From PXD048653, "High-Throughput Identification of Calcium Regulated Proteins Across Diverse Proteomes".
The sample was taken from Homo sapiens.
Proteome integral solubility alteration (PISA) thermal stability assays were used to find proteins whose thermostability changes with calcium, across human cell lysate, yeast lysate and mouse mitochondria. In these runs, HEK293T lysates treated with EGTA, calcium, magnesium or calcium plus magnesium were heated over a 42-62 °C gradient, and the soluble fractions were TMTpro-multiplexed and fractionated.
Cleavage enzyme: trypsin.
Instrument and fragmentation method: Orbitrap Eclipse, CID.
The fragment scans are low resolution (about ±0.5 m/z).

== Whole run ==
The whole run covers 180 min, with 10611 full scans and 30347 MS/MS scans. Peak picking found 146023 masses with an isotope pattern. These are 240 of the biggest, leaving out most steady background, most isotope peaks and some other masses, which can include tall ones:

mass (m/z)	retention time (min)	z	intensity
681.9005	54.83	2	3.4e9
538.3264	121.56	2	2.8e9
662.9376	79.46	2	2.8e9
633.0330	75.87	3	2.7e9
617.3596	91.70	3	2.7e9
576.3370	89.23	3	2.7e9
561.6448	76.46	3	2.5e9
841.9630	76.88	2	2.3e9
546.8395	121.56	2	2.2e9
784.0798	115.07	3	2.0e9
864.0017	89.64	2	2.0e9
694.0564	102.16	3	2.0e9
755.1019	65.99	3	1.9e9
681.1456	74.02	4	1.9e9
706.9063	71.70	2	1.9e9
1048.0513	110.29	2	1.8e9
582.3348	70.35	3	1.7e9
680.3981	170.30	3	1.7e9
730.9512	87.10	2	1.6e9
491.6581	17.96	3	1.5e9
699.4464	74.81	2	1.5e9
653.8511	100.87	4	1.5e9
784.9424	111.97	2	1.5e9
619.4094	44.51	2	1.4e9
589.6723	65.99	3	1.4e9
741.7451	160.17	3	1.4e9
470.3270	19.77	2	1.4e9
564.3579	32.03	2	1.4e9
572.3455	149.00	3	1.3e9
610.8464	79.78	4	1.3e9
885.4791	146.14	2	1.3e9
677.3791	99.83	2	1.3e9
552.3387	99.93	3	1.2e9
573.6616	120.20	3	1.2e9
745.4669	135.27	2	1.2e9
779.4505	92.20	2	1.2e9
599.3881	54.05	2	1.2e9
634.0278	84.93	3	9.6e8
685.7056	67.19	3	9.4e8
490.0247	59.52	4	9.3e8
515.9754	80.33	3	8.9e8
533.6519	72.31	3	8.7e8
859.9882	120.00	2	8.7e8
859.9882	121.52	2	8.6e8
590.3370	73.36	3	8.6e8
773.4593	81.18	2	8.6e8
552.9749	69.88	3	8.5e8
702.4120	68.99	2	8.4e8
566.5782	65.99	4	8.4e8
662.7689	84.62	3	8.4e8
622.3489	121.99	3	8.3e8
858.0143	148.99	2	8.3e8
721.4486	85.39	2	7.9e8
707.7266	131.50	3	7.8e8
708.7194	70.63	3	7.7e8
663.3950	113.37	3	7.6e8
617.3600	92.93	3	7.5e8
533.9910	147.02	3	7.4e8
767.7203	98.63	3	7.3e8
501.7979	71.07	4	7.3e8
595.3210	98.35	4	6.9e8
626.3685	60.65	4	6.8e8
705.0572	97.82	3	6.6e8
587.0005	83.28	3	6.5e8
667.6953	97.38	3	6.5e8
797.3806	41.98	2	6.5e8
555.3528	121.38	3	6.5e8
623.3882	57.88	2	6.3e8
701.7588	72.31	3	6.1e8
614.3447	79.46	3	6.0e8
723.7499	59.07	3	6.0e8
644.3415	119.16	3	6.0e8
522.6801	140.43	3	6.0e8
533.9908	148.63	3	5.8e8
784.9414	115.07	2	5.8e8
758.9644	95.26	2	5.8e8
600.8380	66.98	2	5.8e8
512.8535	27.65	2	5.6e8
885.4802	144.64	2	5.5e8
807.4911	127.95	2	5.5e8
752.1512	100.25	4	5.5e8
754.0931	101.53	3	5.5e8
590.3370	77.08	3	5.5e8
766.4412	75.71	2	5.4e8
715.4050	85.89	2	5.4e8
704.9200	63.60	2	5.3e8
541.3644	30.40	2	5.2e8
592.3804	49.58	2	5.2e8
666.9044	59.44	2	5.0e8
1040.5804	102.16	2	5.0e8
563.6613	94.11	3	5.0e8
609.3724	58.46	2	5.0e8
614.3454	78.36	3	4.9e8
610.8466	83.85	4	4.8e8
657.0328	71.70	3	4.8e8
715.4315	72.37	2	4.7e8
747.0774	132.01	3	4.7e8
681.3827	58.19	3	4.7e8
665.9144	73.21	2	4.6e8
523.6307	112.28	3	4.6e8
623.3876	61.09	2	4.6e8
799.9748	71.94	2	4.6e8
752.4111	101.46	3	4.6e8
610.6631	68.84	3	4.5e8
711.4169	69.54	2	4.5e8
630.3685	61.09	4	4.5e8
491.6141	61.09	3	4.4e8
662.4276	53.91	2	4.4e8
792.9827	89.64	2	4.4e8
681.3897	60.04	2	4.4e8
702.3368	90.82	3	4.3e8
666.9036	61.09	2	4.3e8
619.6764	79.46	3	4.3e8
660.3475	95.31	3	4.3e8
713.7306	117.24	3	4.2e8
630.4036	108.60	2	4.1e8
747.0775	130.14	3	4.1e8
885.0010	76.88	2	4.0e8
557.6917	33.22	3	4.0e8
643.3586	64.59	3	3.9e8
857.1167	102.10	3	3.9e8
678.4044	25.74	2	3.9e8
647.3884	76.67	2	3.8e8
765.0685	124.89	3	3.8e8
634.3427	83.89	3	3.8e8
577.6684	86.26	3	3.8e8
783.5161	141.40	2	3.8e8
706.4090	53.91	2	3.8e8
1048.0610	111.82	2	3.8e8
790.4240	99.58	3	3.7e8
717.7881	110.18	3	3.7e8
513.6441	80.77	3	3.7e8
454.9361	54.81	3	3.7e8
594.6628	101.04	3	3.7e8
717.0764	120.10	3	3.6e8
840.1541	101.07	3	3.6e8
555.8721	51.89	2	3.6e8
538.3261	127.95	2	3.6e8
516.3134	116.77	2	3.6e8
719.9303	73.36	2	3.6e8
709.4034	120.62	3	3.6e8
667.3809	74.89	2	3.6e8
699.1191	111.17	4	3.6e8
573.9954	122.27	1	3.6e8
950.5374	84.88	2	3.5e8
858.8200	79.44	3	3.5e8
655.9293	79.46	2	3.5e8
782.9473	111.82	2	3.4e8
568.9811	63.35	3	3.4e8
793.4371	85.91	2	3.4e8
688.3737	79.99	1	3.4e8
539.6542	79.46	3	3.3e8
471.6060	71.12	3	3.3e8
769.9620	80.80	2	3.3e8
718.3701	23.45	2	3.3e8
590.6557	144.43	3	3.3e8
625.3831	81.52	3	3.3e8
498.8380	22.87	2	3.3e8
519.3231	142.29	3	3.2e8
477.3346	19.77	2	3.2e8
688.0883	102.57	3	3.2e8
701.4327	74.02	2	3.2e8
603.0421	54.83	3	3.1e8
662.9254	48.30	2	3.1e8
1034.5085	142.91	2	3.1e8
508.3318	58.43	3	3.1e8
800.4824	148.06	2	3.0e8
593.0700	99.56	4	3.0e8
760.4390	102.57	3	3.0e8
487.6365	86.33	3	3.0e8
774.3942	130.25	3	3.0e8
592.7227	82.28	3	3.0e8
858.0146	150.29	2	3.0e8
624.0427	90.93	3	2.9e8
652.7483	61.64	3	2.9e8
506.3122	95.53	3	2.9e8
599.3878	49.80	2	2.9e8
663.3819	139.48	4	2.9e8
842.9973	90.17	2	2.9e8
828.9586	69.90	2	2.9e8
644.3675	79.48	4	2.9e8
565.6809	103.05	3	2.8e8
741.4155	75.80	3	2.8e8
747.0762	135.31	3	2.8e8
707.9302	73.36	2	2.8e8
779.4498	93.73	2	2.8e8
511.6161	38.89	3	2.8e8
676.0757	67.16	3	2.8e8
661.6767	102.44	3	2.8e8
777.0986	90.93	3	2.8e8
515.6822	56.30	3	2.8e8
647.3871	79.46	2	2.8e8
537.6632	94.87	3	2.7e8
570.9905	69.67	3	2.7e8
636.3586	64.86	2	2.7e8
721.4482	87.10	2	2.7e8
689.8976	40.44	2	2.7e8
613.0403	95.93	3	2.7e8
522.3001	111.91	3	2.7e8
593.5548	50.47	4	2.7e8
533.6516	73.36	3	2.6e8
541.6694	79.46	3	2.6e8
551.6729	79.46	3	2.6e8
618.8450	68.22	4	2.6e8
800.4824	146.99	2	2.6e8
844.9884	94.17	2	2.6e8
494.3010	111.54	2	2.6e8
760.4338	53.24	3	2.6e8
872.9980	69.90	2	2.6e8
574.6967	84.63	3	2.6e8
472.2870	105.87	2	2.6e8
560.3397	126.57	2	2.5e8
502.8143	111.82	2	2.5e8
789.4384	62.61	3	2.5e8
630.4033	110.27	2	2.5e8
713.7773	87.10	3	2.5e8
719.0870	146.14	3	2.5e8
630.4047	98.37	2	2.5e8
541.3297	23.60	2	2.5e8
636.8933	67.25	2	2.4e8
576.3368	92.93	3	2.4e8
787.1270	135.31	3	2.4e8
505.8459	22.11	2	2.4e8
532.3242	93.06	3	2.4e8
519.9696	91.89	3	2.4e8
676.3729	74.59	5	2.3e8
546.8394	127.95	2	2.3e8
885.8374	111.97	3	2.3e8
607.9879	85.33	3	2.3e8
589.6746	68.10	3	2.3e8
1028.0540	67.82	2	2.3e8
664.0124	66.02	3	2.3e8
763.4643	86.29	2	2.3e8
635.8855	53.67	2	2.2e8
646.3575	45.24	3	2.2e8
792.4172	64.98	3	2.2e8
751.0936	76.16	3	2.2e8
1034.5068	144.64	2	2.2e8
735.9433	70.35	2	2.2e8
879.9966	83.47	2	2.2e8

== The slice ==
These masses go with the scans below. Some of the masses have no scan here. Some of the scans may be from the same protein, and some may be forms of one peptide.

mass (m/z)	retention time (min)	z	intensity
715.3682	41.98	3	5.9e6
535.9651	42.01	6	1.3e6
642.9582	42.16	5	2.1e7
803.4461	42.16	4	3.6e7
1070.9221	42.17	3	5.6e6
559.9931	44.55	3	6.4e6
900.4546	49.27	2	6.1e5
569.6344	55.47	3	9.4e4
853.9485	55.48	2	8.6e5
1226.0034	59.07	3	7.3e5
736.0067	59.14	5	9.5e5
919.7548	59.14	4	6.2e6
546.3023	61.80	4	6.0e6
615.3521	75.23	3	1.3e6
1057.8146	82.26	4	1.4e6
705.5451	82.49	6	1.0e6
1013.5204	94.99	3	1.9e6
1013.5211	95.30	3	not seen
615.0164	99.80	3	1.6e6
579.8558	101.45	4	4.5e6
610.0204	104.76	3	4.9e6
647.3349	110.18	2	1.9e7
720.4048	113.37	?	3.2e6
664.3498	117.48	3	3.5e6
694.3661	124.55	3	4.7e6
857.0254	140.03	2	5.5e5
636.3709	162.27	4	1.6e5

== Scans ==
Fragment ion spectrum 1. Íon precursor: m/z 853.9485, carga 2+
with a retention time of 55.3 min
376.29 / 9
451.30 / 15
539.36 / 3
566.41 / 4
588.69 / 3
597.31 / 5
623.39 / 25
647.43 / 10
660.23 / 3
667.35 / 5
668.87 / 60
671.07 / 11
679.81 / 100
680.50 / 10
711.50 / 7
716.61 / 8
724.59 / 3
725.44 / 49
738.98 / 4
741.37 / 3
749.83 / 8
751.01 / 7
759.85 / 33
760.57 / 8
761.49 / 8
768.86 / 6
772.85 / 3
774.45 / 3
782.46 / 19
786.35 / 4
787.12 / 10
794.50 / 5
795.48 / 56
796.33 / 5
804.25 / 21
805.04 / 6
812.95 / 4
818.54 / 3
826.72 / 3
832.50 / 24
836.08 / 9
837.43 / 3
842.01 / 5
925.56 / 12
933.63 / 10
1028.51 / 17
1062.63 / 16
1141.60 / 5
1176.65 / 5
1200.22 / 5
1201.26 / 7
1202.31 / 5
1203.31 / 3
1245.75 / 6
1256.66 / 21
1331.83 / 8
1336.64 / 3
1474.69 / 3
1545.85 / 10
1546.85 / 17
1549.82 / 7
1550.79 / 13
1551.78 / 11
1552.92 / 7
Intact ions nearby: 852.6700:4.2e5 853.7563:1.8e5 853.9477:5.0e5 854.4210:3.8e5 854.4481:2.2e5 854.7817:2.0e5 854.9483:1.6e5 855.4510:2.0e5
Matched peaks: 451.30 y1 +K[+304.2071] | 566.41 y2 +D | 794.50 y4 +DI | 925.56 y5 +M | 1331.83 y8 +YQD | 376.29 b1 +[+304.2071]-A | 539.36 b2 +Y | 667.35 b3 +Q | 782.46 b4 +D | 1028.51 b6 +MD | 1141.60 b7 +I | 1256.66 b8 +D
Candidate: [+304.2071]-AYQDMDIDK[+304.2071] (very strong)
From: Charged multivesicular body protein 4a (CHMP4A, Q9BY43)

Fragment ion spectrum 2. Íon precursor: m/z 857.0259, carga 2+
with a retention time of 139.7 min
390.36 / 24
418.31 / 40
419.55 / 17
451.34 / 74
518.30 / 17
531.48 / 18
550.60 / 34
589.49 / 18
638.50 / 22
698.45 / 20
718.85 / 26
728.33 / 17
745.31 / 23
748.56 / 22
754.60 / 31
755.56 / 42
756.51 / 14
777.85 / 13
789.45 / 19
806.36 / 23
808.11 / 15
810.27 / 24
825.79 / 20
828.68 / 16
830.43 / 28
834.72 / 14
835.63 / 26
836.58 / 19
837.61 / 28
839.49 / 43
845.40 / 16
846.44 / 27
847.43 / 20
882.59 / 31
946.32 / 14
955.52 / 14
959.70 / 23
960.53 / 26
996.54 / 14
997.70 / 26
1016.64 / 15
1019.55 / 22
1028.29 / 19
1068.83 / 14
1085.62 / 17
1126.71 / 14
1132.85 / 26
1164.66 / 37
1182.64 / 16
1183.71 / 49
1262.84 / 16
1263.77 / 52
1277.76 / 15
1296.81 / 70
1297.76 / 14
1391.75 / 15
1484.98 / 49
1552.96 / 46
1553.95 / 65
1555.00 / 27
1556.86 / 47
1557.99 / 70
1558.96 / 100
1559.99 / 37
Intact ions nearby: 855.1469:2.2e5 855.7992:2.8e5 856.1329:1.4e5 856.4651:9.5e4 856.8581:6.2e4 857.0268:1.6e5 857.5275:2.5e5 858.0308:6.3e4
Matched peaks: -
Candidate: unassigned

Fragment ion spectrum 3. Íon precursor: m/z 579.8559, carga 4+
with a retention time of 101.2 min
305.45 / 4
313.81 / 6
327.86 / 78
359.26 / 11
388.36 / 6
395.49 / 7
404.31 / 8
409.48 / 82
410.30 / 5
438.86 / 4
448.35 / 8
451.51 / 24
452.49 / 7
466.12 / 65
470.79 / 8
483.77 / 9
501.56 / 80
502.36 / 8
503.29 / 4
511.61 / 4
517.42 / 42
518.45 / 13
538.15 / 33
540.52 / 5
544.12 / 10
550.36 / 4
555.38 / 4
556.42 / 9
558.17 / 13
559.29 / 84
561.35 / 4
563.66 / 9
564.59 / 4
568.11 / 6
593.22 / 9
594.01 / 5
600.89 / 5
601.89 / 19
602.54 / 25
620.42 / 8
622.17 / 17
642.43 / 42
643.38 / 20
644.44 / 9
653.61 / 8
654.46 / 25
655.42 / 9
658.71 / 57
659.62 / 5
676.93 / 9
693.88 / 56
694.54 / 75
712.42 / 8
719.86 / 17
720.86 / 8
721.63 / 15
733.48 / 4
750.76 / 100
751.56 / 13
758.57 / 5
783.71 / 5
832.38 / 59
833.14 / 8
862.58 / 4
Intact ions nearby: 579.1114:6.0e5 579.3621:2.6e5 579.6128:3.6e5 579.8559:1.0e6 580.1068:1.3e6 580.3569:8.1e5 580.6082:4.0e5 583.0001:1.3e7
Matched peaks: 359.26 y3 +LAR | 642.43 y6 +PAD | 538.15 y7++ +K[+304.2071] | 601.89 y8++ +Q | 658.71 y9++ +I | 693.88 y10++ +A | 750.76 y11++ +L | 832.38 y12++ +Y | 404.31 b1 +[+304.2071]-V | 517.42 b2 +L | 654.46 b3 +H | 327.86 b3++ | 409.48 b4++ +Y | 466.12 b5++ +L | 501.56 b6++ +A | 558.17 b7++ +I | 622.17 b8++ +Q | 559.29 b9+++ +K[+304.2071] | 653.61 b12+++ +PAD | 518.45 b2 13C | 643.38 y6 13C | 655.42 b3 13C
Candidate: [+304.2071]-VLHYLAIQK[+304.2071]PADLAR (very strong)
From: Rab3 GTPase-activating protein catalytic subunit (RAB3GAP1, Q15042)

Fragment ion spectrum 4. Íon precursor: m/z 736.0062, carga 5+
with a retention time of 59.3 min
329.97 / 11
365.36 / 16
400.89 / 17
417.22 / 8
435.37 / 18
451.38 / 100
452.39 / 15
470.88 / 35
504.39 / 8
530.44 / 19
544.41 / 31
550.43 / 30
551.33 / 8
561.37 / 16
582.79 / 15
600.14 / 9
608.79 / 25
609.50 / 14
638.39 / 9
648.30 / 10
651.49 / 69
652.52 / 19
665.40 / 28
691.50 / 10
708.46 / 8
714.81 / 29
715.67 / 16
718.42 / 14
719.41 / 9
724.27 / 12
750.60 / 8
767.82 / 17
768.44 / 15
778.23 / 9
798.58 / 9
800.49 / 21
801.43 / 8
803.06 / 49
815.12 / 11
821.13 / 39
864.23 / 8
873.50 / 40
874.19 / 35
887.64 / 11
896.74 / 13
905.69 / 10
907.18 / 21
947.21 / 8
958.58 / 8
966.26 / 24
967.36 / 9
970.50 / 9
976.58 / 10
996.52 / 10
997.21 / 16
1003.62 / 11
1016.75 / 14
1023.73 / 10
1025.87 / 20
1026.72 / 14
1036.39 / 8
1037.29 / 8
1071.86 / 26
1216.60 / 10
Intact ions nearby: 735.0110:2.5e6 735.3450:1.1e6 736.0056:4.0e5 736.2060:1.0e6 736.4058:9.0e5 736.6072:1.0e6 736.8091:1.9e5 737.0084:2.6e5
Matched peaks: 451.38 y1 +K[+304.2071] | 550.43 y2 +V | 651.49 y3 +T | 750.60 y4 +V | 966.26 y16++ | 821.13 y18+++ +PK[+304.2071] | 504.39 b2 +[+304.2071]-AQ | 561.37 b3 +G | 800.49 b6 +PAA | 887.64 b7 +S | 958.58 b8 +A | 1216.60 b10 +EE | 873.50 b12++ +PK[+304.2071] | 1036.39 b15++ +PVE | 1071.86 b16++ +A | 417.22 y5-H2O++ | 544.41 b3-NH3 or b9++ | 452.39 y1 13C | 551.33 y2 13C | 652.52 y3 13C | 801.43 b6 13C
Candidate: [+304.2071]-AQGPAASAEEPK[+304.2071]PVEAPAANSDQTVTVK[+304.2071] (very strong)
From: Brain acid soluble protein 1 (BASP1, P80723)

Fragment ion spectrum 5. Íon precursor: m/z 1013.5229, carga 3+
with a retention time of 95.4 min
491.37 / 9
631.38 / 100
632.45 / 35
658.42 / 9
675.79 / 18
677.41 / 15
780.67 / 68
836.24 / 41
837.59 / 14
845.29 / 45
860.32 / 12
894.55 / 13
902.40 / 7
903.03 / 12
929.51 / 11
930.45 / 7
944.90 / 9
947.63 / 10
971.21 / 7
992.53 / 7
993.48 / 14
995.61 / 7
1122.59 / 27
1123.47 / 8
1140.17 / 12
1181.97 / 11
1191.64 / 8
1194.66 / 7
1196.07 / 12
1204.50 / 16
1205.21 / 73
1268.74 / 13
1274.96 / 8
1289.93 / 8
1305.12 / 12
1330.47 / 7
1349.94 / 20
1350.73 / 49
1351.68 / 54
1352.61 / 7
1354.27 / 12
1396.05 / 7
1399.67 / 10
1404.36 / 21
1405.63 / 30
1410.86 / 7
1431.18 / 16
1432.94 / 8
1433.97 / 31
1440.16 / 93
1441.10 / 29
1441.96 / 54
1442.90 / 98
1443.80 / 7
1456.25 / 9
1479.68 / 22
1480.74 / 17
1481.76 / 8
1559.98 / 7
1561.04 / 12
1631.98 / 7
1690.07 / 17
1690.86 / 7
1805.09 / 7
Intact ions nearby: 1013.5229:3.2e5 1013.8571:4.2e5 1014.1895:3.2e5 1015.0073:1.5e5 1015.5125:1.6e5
Matched peaks: 631.38 y7 | 1349.94 y11 | 1559.98 y13 +PL | 780.67 y13++ | 902.40 y15++ +DE | 1181.97 y20++ | 491.37 b2 +[+304.2071]-GE | 677.41 b3 +W | 894.55 b5 +C[+57.0215]G | 993.48 b6 +V | 1122.59 b7 +E | 1350.73 b9 +LD | 1479.68 b10 +E | 1204.50 b16++ | 1268.74 b18++ +GA | 1432.94 b22++ | 675.79 y11++ or b9++ | 836.24 y14-H2O++ or b12-H2O++ | 845.29 y14++ or b12++ | 632.45 y7 13C | 1123.47 b7 13C | 1480.74 b10 13C
Candidate: [+304.2071]-GEWC[+57.0215]GVELDEPLGK[+304.2071]NDGAVAGTR (very strong)
From: CAP-Gly domain-containing linker protein 1 (CLIP1, P30622) (or a close relative)

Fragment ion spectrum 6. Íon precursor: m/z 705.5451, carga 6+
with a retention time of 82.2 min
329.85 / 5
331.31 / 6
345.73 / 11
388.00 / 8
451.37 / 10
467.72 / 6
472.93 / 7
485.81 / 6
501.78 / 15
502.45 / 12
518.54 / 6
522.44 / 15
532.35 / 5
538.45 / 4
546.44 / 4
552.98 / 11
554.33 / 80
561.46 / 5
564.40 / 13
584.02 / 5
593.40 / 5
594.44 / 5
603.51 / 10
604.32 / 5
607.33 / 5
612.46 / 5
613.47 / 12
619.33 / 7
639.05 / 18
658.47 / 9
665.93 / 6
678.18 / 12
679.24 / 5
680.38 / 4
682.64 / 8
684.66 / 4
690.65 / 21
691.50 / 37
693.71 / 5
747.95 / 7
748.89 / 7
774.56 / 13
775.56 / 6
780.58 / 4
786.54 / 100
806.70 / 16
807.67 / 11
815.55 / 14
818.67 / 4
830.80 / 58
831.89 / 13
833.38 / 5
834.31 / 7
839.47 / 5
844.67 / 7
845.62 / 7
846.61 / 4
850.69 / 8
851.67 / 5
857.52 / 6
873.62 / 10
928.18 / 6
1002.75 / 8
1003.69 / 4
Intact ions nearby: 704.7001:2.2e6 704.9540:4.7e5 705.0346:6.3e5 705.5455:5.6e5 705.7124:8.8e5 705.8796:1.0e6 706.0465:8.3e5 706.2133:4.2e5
Matched peaks: 451.37 y1 +K[+304.2071] | 522.44 y2 +A | 593.40 y3 +A | 690.65 y4 +P | 345.73 y4++ | 818.67 y5 +Q | 1002.75 y7 +PS | 501.78 y7++ | 830.80 y10++ +PQK[+304.2071] | 786.54 y17+++ | 815.55 y18+++ +S | 873.62 y20+++ +SS | 564.40 b3 +[+304.2071]-ATS | 774.56 b5 +PL | 691.50 b11++ | 806.70 b13++ +MV | 546.44 b3-H2O | 775.56 b5 13C | 1003.69 y7 13C
Candidate: [+304.2071]-ATSPLC[+57.0215]TSTASMVSSSPSTPSNIPQK[+304.2071]PSQPAAK[+304.2071] (strong)
From: CAP-Gly domain-containing linker protein 1 (CLIP1, P30622)

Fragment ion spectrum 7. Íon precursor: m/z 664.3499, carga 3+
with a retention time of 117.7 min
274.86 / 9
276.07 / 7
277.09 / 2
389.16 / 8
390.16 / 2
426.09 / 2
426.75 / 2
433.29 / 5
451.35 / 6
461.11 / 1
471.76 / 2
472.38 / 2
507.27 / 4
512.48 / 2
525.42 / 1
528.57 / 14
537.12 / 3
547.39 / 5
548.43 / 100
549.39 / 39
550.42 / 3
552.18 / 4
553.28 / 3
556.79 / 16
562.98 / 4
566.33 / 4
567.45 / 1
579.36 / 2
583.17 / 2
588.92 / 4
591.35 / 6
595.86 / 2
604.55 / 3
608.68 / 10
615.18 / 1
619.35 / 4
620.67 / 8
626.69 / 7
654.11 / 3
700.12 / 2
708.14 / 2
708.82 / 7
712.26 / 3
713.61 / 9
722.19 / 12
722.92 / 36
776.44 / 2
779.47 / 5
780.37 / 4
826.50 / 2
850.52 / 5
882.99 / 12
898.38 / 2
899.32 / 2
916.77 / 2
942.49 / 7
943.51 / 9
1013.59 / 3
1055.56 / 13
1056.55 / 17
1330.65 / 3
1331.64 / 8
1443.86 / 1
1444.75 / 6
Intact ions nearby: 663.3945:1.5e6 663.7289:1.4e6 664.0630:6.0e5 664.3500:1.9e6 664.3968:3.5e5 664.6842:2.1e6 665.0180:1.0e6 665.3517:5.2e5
Matched peaks: 451.35 y1 +K[+304.2071] | 548.43 y2 +P | 274.86 y2++ | 776.44 y4 +DL | 619.35 b2 +[+304.2071]-QW | 779.47 b3 +C[+57.0215] | 942.49 b4 +Y | 1055.56 b5 +L | 528.57 b5++ | 608.68 b6++ +C[+57.0215] | 1330.65 b7 +D | 722.19 b8++ +L | 713.61 b8-H2O++ | 591.35 a2 | 549.39 y2 13C
Candidate: [+304.2071]-QWC[+57.0215]YLC[+57.0215]DLPK[+304.2071] (very strong)
From: Interferon regulatory factor 2-binding protein 1 (IRF2BP1, Q8IU81)

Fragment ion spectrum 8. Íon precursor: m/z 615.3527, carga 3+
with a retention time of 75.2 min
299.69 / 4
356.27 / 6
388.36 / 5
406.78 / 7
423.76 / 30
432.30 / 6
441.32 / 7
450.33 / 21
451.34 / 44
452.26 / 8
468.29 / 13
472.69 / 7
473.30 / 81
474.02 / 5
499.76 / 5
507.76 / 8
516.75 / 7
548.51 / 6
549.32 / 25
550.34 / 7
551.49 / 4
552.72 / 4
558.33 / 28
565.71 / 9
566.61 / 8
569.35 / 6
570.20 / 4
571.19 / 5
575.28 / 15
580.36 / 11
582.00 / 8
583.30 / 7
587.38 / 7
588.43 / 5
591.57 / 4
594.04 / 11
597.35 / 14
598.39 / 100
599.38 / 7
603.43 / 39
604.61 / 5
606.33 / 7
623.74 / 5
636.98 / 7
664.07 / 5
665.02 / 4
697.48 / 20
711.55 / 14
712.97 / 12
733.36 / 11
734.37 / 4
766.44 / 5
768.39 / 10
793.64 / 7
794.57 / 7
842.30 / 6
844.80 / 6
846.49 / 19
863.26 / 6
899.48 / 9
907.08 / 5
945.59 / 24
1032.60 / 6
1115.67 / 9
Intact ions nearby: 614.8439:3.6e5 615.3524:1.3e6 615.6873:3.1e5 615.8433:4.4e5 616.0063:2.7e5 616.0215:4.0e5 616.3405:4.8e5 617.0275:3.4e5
Matched peaks: 451.34 y1 +K[+304.2071] | 598.39 y2 +M[+15.9949] | 299.69 y2++ | 711.55 y3 +L | 356.27 y3++ | 406.78 y4++ +T | 899.48 y5 +S | 450.33 y5++ | 499.76 y6++ +V | 733.36 b4 | 846.49 b5 +L | 423.76 b5++ | 945.59 b6 +V | 473.30 b6++ | 1032.60 b7 +S | 580.36 y2-H2O | 794.57 y4-H2O | 507.76 b7-H2O++ | 1115.67 b8-H2O | 558.33 b8-H2O++ | 697.48 b10++ or y10-H2O++ | 452.26 y1 13C | 599.38 y2 13C | 734.37 b4 13C
Candidate: [+304.2071]-QANDLVSTLM[+15.9949]K[+304.2071] (very strong)
From: Unconventional myosin-Ie (MYO1E, Q12965)

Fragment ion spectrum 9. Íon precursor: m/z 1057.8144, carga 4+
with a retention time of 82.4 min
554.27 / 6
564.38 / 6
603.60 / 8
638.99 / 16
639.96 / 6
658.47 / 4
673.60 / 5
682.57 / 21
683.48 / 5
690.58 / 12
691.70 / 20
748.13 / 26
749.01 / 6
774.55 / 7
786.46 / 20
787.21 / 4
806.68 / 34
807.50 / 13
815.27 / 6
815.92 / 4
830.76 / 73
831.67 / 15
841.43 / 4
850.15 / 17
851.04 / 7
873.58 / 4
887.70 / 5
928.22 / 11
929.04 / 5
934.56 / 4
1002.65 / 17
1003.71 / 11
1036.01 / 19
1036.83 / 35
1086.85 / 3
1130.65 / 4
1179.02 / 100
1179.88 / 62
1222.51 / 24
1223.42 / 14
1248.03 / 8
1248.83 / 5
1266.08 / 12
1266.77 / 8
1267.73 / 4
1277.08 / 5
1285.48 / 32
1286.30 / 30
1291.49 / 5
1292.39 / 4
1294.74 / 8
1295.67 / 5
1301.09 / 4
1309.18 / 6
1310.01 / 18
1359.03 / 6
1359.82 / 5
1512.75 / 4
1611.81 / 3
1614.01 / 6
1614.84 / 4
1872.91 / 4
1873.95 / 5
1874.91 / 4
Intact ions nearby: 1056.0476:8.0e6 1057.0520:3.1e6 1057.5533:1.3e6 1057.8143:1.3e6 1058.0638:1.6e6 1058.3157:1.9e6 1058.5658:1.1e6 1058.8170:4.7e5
The same neutral mass as scan 6, in a different charge state and at about the same time. Shared peaks include scan 6's b3, b5, b11++, b13++, y4, y7, y10++ and y17+++.
Matched peaks: 690.58 y4 | 1002.65 y7 +PSQ | 830.76 y10++ +PQK[+304.2071] | 1086.85 y15++ | 1179.02 y17++ +PS | 786.46 y17+++ | 1266.08 y19++ +SS | 1309.18 y20++ +S | 1359.03 y21++ +V | 564.38 b3 +[+304.2071]-ATS | 774.55 b5 +PL | 934.56 b6 +C[+57.0215] | 1294.74 b10 | 691.70 b11++ +S | 1512.75 b12 +M | 1611.81 b13 +V | 806.68 b13++ | 850.15 b14++ +S | 1872.91 b16 +SS | 1614.01 b26++ | 928.22 b16-H2O++ | 1266.77 a10 | 1222.51 y18++ or y30+++ | 1285.48 b23++ or y32+++ | 1003.71 y7 13C | 1295.67 b10 13C | 1873.95 b16 13C
Candidate: [+304.2071]-ATSPLC[+57.0215]TSTASMVSSSPSTPSNIPQK[+304.2071]PSQPAAK[+304.2071] (very strong)
From: CAP-Gly domain-containing linker protein 1 (CLIP1, P30622)

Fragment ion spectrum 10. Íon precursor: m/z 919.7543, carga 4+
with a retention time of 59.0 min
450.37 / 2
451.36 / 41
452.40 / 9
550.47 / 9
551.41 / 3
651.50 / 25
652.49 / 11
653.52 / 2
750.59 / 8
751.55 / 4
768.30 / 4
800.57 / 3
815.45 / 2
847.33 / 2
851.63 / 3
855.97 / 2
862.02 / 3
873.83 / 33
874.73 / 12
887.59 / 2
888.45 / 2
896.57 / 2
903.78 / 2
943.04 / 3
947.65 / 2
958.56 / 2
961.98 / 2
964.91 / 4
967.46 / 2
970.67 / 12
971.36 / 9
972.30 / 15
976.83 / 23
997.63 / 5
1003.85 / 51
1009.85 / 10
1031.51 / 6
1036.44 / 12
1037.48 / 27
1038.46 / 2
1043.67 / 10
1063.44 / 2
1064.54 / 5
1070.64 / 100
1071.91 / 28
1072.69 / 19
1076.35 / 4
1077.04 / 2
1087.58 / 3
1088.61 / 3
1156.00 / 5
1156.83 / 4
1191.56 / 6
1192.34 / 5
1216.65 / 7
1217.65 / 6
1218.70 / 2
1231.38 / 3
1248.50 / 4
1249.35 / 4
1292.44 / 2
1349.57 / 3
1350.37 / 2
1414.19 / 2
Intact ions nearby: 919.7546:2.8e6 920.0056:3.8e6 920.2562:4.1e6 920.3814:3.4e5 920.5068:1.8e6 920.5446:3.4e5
The same neutral mass as scan 4, in a different charge state and at about the same time. Recurring here: scan 4's b10, b12++, b15++, b16++, y1, y2, y3 and y4.
Matched peaks: 451.36 y1 +K[+304.2071] | 550.47 y2 +V | 651.50 y3 +T | 750.59 y4 +V | 851.63 y5 +T | 800.57 b6 | 887.59 b7 +S | 958.56 b8 +A | 1087.58 b9 +E | 1216.65 b10 +E | 873.83 b12++ +PK[+304.2071] | 971.36 b14++ +PV | 1036.44 b15++ +E | 1071.91 b16++ +A | 1070.64 b9-NH3 | 452.40 y1 13C | 551.41 y2 13C | 652.49 y3 13C | 751.55 y4 13C | 1088.61 b9 13C | 1217.65 b10 13C
Candidate: [+304.2071]-AQGPAASAEEPK[+304.2071]PVEAPAANSDQTVTVK[+304.2071] (very strong)
From: Brain acid soluble protein 1 (BASP1, P80723)

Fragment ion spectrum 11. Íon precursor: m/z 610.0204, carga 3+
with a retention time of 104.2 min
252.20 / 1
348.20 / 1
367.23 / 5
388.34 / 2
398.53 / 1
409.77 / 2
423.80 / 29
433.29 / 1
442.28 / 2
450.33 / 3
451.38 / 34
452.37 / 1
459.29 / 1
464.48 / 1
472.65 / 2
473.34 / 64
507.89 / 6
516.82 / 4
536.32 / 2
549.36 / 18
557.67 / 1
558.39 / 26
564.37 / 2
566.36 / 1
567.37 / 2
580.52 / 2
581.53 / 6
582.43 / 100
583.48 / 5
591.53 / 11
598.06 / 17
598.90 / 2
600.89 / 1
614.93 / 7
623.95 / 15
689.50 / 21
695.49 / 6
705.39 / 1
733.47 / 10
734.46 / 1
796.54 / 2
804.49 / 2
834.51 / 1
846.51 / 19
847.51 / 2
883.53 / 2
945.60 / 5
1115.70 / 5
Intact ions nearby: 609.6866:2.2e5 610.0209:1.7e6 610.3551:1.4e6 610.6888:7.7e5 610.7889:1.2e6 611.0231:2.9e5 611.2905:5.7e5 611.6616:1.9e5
Relative to scan 8, this peptide measures about 16.00 Da lighter. Shared peaks include that scan's b4, b5, b5++, b6, b6++ and y1. Moved by the same mass: that scan's y2 to 582.43, y3 to 695.49, y5 to 883.53.
Matched peaks: 451.38 y1 +K[+304.2071] | 582.43 y2 +M | 695.49 y3 +L | 796.54 y4 +T | 883.53 y5 +S | 733.47 b4 | 367.23 b4++ | 846.51 b5 +L | 423.80 b5++ | 945.60 b6 +V | 473.34 b6++ | 516.82 b7++ +S | 567.37 b8++ +T | 623.95 b9++ +L | 564.37 y2-H2O | 507.89 b7-H2O++ | 1115.70 b8-H2O | 558.39 b8-H2O++ | 614.93 b9-H2O++ | 689.50 b10++ or y10-H2O++ | 452.37 y1 13C | 583.48 y2 13C | 734.46 b4 13C | 847.51 b5 13C
Candidate: [+304.2071]-QANDLVSTLMK[+304.2071] (very strong)
From: Unconventional myosin-Ie (MYO1E, Q12965)

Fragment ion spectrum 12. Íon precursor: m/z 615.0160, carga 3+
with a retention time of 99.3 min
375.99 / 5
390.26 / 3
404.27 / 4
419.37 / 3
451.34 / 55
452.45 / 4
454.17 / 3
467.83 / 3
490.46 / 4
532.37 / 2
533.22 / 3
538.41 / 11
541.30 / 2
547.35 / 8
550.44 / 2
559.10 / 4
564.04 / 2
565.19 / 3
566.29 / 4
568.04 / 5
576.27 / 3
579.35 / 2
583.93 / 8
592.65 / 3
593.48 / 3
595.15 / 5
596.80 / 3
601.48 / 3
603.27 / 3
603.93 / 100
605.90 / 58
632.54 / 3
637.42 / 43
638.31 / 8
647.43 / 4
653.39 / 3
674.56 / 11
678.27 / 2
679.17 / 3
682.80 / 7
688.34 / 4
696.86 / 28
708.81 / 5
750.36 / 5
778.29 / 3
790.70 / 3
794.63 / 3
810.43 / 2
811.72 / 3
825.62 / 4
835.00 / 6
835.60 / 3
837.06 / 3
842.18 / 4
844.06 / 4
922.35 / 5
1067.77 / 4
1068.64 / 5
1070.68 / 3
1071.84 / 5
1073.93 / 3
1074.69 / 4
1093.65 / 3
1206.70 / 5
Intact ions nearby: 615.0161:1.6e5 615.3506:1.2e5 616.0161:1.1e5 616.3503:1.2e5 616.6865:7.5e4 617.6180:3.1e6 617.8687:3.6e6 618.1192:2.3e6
Matched peaks: 451.34 y1 +K[+304.2071] | 637.42 y2 +W | 404.27 b1 +[+304.2071]-V | 532.37 b2 +Q | 647.43 b3 +D | 1093.65 b7 | 547.35 b7++ | 1206.70 b8 +L | 603.93 b8++ | 696.86 b9++ +W | 538.41 b7-H2O++ | 452.45 y1 13C | 638.31 y2 13C
Candidate: [+304.2071]-VQDFQGNLWK[+304.2071] (very strong)
From: tRNA (32-2'-O)-methyltransferase regulator THADA (THADA, Q6YHU6)

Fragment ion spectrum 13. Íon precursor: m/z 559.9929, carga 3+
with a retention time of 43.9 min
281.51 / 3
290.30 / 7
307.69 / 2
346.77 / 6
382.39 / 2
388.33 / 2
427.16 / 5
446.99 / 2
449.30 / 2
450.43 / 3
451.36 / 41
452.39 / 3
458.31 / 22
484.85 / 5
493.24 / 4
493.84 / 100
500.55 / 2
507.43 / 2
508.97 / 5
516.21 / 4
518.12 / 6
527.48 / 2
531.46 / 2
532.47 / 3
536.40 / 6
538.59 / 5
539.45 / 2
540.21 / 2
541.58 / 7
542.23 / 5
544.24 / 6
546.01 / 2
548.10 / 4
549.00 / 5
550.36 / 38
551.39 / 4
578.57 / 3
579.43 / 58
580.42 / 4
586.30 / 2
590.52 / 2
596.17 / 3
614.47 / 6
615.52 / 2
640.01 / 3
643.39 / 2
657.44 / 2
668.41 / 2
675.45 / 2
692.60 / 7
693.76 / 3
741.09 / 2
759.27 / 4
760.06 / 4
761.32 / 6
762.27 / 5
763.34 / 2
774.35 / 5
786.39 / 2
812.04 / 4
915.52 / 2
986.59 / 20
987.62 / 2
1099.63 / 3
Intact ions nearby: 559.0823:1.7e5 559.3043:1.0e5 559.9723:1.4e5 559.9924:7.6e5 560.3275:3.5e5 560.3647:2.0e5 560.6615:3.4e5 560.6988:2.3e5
Matched peaks: 451.36 y1 +K[+304.2071] | 579.43 y2 +Q | 692.60 y3 +I | 786.39 b5 | 915.52 b6 +E | 458.31 b6++ | 986.59 b7 +A | 493.84 b7++ | 1099.63 b8 +I | 550.36 b8++ | 614.47 b9++ +Q | 532.47 a3 | 452.39 y1 13C | 580.42 y2 13C | 693.76 y3 13C | 987.62 b7 13C
Candidate: [+304.2071]-GPTPEEAIQK[+304.2071] (very strong)
From: Charged multivesicular body protein 4a (CHMP4A, Q9BY43)

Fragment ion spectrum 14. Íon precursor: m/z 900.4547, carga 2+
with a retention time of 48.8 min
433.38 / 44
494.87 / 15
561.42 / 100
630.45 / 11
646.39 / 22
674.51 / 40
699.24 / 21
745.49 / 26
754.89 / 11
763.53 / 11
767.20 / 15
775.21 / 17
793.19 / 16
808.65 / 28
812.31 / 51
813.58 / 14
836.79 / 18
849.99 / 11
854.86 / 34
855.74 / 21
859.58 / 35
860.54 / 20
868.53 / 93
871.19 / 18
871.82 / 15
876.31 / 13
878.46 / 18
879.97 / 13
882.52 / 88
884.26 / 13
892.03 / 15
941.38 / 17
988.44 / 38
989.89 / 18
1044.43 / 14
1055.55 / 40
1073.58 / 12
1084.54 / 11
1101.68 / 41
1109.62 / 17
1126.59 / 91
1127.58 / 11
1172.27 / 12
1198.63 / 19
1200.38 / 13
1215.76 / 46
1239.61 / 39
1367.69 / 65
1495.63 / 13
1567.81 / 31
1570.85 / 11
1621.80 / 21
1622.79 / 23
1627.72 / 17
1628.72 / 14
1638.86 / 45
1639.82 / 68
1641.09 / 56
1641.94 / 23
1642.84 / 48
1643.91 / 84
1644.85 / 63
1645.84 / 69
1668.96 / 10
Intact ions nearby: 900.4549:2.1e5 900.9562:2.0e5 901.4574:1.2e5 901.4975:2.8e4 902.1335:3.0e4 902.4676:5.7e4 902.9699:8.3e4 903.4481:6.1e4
Matched peaks: 699.24 y5 | 812.31 y6 +L | 941.38 y7 +E | 1055.55 y8 +N | 1126.59 y9 +A | 1239.61 y10 +I | 1367.69 y11 +Q | 433.38 b1 +[+304.2071]-Q | 561.42 b2 +Q | 674.51 b3 +I | 745.49 b4 +A | 859.58 b5 +N | 1101.68 b7 +EL | 1215.76 b8 +N | 1109.62 y9-NH3 | 1198.63 b8-NH3 | 646.39 a3 | 860.54 b5 13C | 1127.58 y9 13C
Candidate: [+304.2071]-QQIANELNYSC[+57.0215]R (very strong)
From: WASH complex subunit 5 (WASHC5, Q12768)

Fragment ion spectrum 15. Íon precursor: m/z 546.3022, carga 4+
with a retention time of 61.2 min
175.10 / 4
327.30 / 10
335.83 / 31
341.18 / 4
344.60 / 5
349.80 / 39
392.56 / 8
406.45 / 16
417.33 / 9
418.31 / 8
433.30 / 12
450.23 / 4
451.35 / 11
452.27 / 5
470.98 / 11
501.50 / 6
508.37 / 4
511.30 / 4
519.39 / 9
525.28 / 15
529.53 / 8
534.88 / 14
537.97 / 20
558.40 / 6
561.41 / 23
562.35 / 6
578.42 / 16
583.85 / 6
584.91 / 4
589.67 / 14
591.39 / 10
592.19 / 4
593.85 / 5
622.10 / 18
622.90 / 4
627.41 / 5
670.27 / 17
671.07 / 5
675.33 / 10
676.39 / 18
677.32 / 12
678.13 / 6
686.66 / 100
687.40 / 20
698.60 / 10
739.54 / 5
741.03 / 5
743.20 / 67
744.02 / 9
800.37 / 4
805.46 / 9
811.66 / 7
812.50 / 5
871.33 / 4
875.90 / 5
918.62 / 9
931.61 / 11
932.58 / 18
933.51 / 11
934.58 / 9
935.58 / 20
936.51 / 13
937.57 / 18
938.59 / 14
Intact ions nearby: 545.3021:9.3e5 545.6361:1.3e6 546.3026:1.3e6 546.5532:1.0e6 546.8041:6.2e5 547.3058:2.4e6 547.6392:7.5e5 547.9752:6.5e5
Matched peaks: 175.10 y1 +R | 417.33 y3 +LE | 501.50 y8++ | 622.10 y10++ +QL | 686.66 y11++ +E | 743.20 y12++ +I | 433.30 b1 +[+304.2071]-Q | 561.41 b2 +Q | 349.80 b3++ +H | 406.45 b4++ +I | 470.98 b5++ +E | 534.88 b6++ +Q | 591.39 b7++ +L | 589.67 b12+++ | 800.37 y6-NH3 | 562.35 b2 13C
Candidate: [+304.2071]-QQHIEQLLAERDLER (very strong)
From: CAP-Gly domain-containing linker protein 1 (CLIP1, P30622) (or a close relative)

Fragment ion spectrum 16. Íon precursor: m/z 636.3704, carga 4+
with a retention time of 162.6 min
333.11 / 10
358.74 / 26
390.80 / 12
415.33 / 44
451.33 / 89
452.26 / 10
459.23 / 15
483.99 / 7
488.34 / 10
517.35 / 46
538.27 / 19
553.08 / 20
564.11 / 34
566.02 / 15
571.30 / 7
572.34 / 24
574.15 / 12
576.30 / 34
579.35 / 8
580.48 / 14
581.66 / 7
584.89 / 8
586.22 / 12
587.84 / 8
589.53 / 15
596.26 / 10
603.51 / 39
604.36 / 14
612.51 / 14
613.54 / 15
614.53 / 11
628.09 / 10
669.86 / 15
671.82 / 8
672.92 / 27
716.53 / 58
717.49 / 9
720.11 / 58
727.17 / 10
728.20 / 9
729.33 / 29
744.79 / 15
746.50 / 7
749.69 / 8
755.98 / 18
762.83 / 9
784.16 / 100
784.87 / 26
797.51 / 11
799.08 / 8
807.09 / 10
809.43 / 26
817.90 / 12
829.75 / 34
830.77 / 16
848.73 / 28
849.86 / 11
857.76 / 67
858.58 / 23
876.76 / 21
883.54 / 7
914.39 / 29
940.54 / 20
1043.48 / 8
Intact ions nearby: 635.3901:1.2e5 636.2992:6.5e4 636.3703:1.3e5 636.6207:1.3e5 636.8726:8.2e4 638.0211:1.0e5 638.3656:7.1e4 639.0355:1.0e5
Matched peaks: 451.33 y1 +K[+304.2071] | 612.51 y7++ | 669.86 y8++ +N | 720.11 y9++ +T | 784.16 y11++ +GA | 857.76 y12++ +F | 572.34 y12+++ | 914.39 y13++ +I | 716.53 b4 | 829.75 b5 +I | 553.08 b8++ +FGA | 883.54 b13++ | 589.53 y2-H2O | 746.50 y10-H2O++ | 603.51 b3 or b9++ | 452.26 y1 13C | 717.49 b4 13C | 830.77 b5 13C
Candidate: [+304.2071]-GQLLIFGATNW[+31.9898]DLIGRK[+304.2071] (moderate)
From: Protein RCC2 (RCC2, Q9P258), if the peptide is right

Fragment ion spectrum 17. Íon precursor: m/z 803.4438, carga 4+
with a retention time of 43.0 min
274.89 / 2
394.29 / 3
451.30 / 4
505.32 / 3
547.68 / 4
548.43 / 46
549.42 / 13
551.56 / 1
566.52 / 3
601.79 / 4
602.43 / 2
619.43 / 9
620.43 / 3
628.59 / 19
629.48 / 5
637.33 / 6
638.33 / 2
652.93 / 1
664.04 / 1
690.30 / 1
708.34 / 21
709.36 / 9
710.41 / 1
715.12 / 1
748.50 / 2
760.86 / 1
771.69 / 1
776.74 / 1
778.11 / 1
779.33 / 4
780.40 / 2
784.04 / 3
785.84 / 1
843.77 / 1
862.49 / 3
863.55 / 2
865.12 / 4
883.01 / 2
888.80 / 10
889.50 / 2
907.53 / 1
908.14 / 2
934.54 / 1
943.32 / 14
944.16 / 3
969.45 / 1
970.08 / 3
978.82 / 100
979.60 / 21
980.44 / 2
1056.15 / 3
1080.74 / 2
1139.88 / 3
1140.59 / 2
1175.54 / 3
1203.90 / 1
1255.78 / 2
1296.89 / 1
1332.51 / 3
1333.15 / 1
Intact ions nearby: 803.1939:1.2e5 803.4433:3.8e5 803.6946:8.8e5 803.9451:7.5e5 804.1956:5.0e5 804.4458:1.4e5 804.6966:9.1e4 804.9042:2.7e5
Matched peaks: 451.30 y1 +K[+304.2071] | 548.43 y2 +P | 274.89 y2++ | 619.43 y3 +A | 862.49 y6 +GGE | 628.59 y11++ | 505.32 b2 +[+304.2071]-AE | 566.52 b5++ +PPK[+304.2071] | 601.79 b6++ +A | 943.32 b12++ | 978.82 b13++ +A | 1139.88 b17++ | 1332.51 b22++ | 883.01 y16-H2O++ | 549.42 y2 13C | 620.43 y3 13C | 863.55 y6 13C
Candidate: [+304.2071]-AEPPK[+304.2071]APEQEQAAPGPAAGGEAPK[+304.2071] (very strong)
From: Brain acid soluble protein 1 (BASP1, P80723)

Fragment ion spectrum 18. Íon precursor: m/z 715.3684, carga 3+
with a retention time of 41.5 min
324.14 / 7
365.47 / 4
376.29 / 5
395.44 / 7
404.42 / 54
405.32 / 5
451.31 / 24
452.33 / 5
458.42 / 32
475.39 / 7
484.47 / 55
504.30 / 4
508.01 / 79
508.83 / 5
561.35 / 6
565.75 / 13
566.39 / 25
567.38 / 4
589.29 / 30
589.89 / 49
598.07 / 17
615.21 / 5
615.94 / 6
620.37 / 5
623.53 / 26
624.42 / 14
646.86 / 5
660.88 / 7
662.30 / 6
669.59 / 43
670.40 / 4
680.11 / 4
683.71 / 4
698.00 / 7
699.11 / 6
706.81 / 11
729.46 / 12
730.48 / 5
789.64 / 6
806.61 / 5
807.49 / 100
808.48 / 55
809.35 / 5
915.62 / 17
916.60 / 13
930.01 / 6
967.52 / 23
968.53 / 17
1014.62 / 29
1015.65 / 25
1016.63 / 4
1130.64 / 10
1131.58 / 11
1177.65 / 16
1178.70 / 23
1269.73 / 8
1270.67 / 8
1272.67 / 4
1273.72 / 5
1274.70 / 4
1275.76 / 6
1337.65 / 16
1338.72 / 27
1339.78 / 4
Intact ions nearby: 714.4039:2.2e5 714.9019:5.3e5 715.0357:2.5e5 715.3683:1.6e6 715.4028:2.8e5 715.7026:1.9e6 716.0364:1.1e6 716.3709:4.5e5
Matched peaks: 451.31 y1 +K[+304.2071] | 566.39 y2 +D | 623.53 y3 +G | 807.49 y5 +PS | 404.42 y5++ | 967.52 y6 +C[+57.0215] | 484.47 y6++ | 1130.64 y7 +Y | 565.75 y7++ | 680.11 y9++ +EV | 376.29 b1 +[+304.2071]-A | 504.30 b2 +Q | 561.35 b3 +G | 729.46 b5 +PA | 915.62 b7 +GE | 458.42 b7++ | 1014.62 b8 +V | 508.01 b8++ | 1177.65 b9 +Y | 589.29 b9++ | 1337.65 b10 +C[+57.0215] | 669.59 b10++ | 452.33 y1 13C | 567.38 y2 13C | 624.42 y3 13C | 730.48 b5 13C | 808.48 y5 13C | 968.53 y6 13C
Candidate: [+304.2071]-AQGPAGEVYC[+57.0215]PSGDK[+304.2071] (very strong)
From: Interferon regulatory factor 2-binding protein 1 (IRF2BP1, Q8IU81)

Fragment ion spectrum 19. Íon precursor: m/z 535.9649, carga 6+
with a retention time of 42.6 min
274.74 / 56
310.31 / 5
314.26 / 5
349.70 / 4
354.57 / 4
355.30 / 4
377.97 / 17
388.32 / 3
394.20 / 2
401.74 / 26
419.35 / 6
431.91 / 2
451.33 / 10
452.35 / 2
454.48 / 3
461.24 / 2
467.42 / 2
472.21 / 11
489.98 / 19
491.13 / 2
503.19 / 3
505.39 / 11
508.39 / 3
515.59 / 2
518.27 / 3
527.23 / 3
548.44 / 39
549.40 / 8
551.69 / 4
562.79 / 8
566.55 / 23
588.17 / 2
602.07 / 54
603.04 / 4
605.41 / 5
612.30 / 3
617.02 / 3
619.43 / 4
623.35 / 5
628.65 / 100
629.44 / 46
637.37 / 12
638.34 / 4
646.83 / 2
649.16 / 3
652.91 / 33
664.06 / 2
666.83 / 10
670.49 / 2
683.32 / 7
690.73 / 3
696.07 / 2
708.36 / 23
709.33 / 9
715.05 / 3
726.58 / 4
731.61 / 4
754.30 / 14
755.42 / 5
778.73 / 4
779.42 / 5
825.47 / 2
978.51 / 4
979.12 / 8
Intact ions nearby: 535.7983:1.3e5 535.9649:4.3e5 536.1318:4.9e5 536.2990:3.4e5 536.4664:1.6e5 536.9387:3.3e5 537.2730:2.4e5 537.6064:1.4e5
Same neutral mass as scan 17, in a different charge state and at about the same time. The peaks in common include that scan's b2, b5++, b6++, y1, y2, y2++, y3 and y11++.
Matched peaks: 451.33 y1 +K[+304.2071] | 548.44 y2 +P | 274.74 y2++ | 619.43 y3 +A | 628.65 y11++ | 664.06 y12++ +A | 505.39 b2 +[+304.2071]-AE | 566.55 b5++ +PPK[+304.2071] | 602.07 b6++ +A | 452.35 y1 13C | 549.40 y2 13C
Candidate: [+304.2071]-AEPPK[+304.2071]APEQEQAAPGPAAGGEAPK[+304.2071] (very strong)
From: Brain acid soluble protein 1 (BASP1, P80723)

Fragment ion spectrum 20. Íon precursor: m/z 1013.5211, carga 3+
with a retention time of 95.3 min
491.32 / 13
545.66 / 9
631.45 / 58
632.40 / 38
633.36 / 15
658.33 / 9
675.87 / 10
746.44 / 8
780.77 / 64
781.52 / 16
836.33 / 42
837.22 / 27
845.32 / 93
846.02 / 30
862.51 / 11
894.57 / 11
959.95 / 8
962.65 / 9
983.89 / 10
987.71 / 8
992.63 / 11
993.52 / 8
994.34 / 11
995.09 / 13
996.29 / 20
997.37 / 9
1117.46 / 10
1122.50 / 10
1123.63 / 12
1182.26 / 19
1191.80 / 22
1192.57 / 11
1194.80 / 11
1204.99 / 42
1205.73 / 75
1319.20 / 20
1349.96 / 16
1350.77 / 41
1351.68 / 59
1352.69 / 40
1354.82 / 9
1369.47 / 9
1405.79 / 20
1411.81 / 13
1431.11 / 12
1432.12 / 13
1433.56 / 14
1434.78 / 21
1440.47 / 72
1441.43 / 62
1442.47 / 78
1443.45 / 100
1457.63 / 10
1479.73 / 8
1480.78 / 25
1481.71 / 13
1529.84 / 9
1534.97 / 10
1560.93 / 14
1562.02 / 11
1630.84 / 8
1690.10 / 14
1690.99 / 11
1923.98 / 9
Same precursor as scan 5 and at about the same time. Recurring here: that scan's b5, b7, b9, b10, b16++, y7, y11 and y13++.
Matched peaks: 631.45 y7 | 746.44 y8 +D | 1349.96 y11 +GK[+304.2071]N | 780.77 y13++ +PL | 845.32 y14++ +E | 491.32 b2 +[+304.2071]-GE | 894.57 b5 +WC[+57.0215]G | 1122.50 b7 +VE | 1350.77 b9 +LD | 1479.73 b10 +E | 1690.10 b12 +PL | 1204.99 b16++ | 675.87 y11++ or b9++ | 836.33 y14-H2O++ or b12-H2O++ | 1690.99 b12 13C
Candidate: [+304.2071]-GEWC[+57.0215]GVELDEPLGK[+304.2071]NDGAVAGTR (strong)
From: CAP-Gly domain-containing linker protein 1 (CLIP1, P30622) (or a close relative)

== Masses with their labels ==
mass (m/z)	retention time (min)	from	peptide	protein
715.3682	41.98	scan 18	[+304.2071]-AQGPAGEVYC[+57.0215]PSGDK[+304.2071]	IRF2BP1
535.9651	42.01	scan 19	[+304.2071]-AEPPK[+304.2071]APEQEQAAPGPAAGGEAPK[+304.2071]	BASP1
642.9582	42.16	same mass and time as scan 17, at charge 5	[+304.2071]-AEPPK[+304.2071]APEQEQAAPGPAAGGEAPK[+304.2071]	BASP1
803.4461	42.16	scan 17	[+304.2071]-AEPPK[+304.2071]APEQEQAAPGPAAGGEAPK[+304.2071]	BASP1
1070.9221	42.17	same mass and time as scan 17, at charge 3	[+304.2071]-AEPPK[+304.2071]APEQEQAAPGPAAGGEAPK[+304.2071]	BASP1
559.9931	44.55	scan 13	[+304.2071]-GPTPEEAIQK[+304.2071]	CHMP4A
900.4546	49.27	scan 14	[+304.2071]-QQIANELNYSC[+57.0215]R	WASHC5
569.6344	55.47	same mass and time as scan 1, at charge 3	[+304.2071]-AYQDMDIDK[+304.2071]	CHMP4A
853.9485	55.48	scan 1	[+304.2071]-AYQDMDIDK[+304.2071]	CHMP4A
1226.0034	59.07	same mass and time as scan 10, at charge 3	[+304.2071]-AQGPAASAEEPK[+304.2071]PVEAPAANSDQTVTVK[+304.2071]	BASP1
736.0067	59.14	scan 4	[+304.2071]-AQGPAASAEEPK[+304.2071]PVEAPAANSDQTVTVK[+304.2071]	BASP1
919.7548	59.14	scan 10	[+304.2071]-AQGPAASAEEPK[+304.2071]PVEAPAANSDQTVTVK[+304.2071]	BASP1
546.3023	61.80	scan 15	[+304.2071]-QQHIEQLLAERDLER	CLIP1 (or a close relative)
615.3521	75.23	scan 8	[+304.2071]-QANDLVSTLM[+15.9949]K[+304.2071]	MYO1E
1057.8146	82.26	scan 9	[+304.2071]-ATSPLC[+57.0215]TSTASMVSSSPSTPSNIPQK[+304.2071]PSQPAAK[+304.2071]	CLIP1
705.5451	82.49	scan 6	[+304.2071]-ATSPLC[+57.0215]TSTASMVSSSPSTPSNIPQK[+304.2071]PSQPAAK[+304.2071]	CLIP1
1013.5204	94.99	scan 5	[+304.2071]-GEWC[+57.0215]GVELDEPLGK[+304.2071]NDGAVAGTR	CLIP1 (or a close relative)
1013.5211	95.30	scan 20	[+304.2071]-GEWC[+57.0215]GVELDEPLGK[+304.2071]NDGAVAGTR	CLIP1 (or a close relative)
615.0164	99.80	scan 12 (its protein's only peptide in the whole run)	[+304.2071]-VQDFQGNLWK[+304.2071]	THADA (rests on one peptide)
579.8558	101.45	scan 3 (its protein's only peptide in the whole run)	[+304.2071]-VLHYLAIQK[+304.2071]PADLAR	RAB3GAP1 (rests on one peptide)
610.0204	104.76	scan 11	[+304.2071]-QANDLVSTLMK[+304.2071]	MYO1E
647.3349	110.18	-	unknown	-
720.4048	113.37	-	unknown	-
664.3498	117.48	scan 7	[+304.2071]-QWC[+57.0215]YLC[+57.0215]DLPK[+304.2071]	IRF2BP1
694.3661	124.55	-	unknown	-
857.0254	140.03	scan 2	unknown	-
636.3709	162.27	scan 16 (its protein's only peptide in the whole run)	[+304.2071]-GQLLIFGATNW[+31.9898]DLIGRK[+304.2071] (uncertain)	RCC2, if the peptide is right (rests on one peptide)

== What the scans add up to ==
- Scans 1 and 13: 2 peptides of Charged multivesicular body protein 4a (CHMP4A, Q9BY43). These scans cover residues 16-25 and 116-124 of its 222 residues.
- Scans 4, 10, 17 and 19: 2 peptides of Brain acid soluble protein 1 (BASP1, P80723). These scans cover residues 98-121 and 199-226 of its 227 residues.
- Scans 5, 6, 9, 15 and 20: 3 peptides of CAP-Gly domain-containing linker protein 1 (CLIP1, P30622). These scans cover residues 145-177, 239-261 and 361-375 of its 1438 residues. 2 of the peptides could also come from a close relative.
- Scans 7 and 18: 2 peptides of Interferon regulatory factor 2-binding protein 1 (IRF2BP1, Q8IU81). These scans cover residues 10-19 and 537-551 of its 584 residues.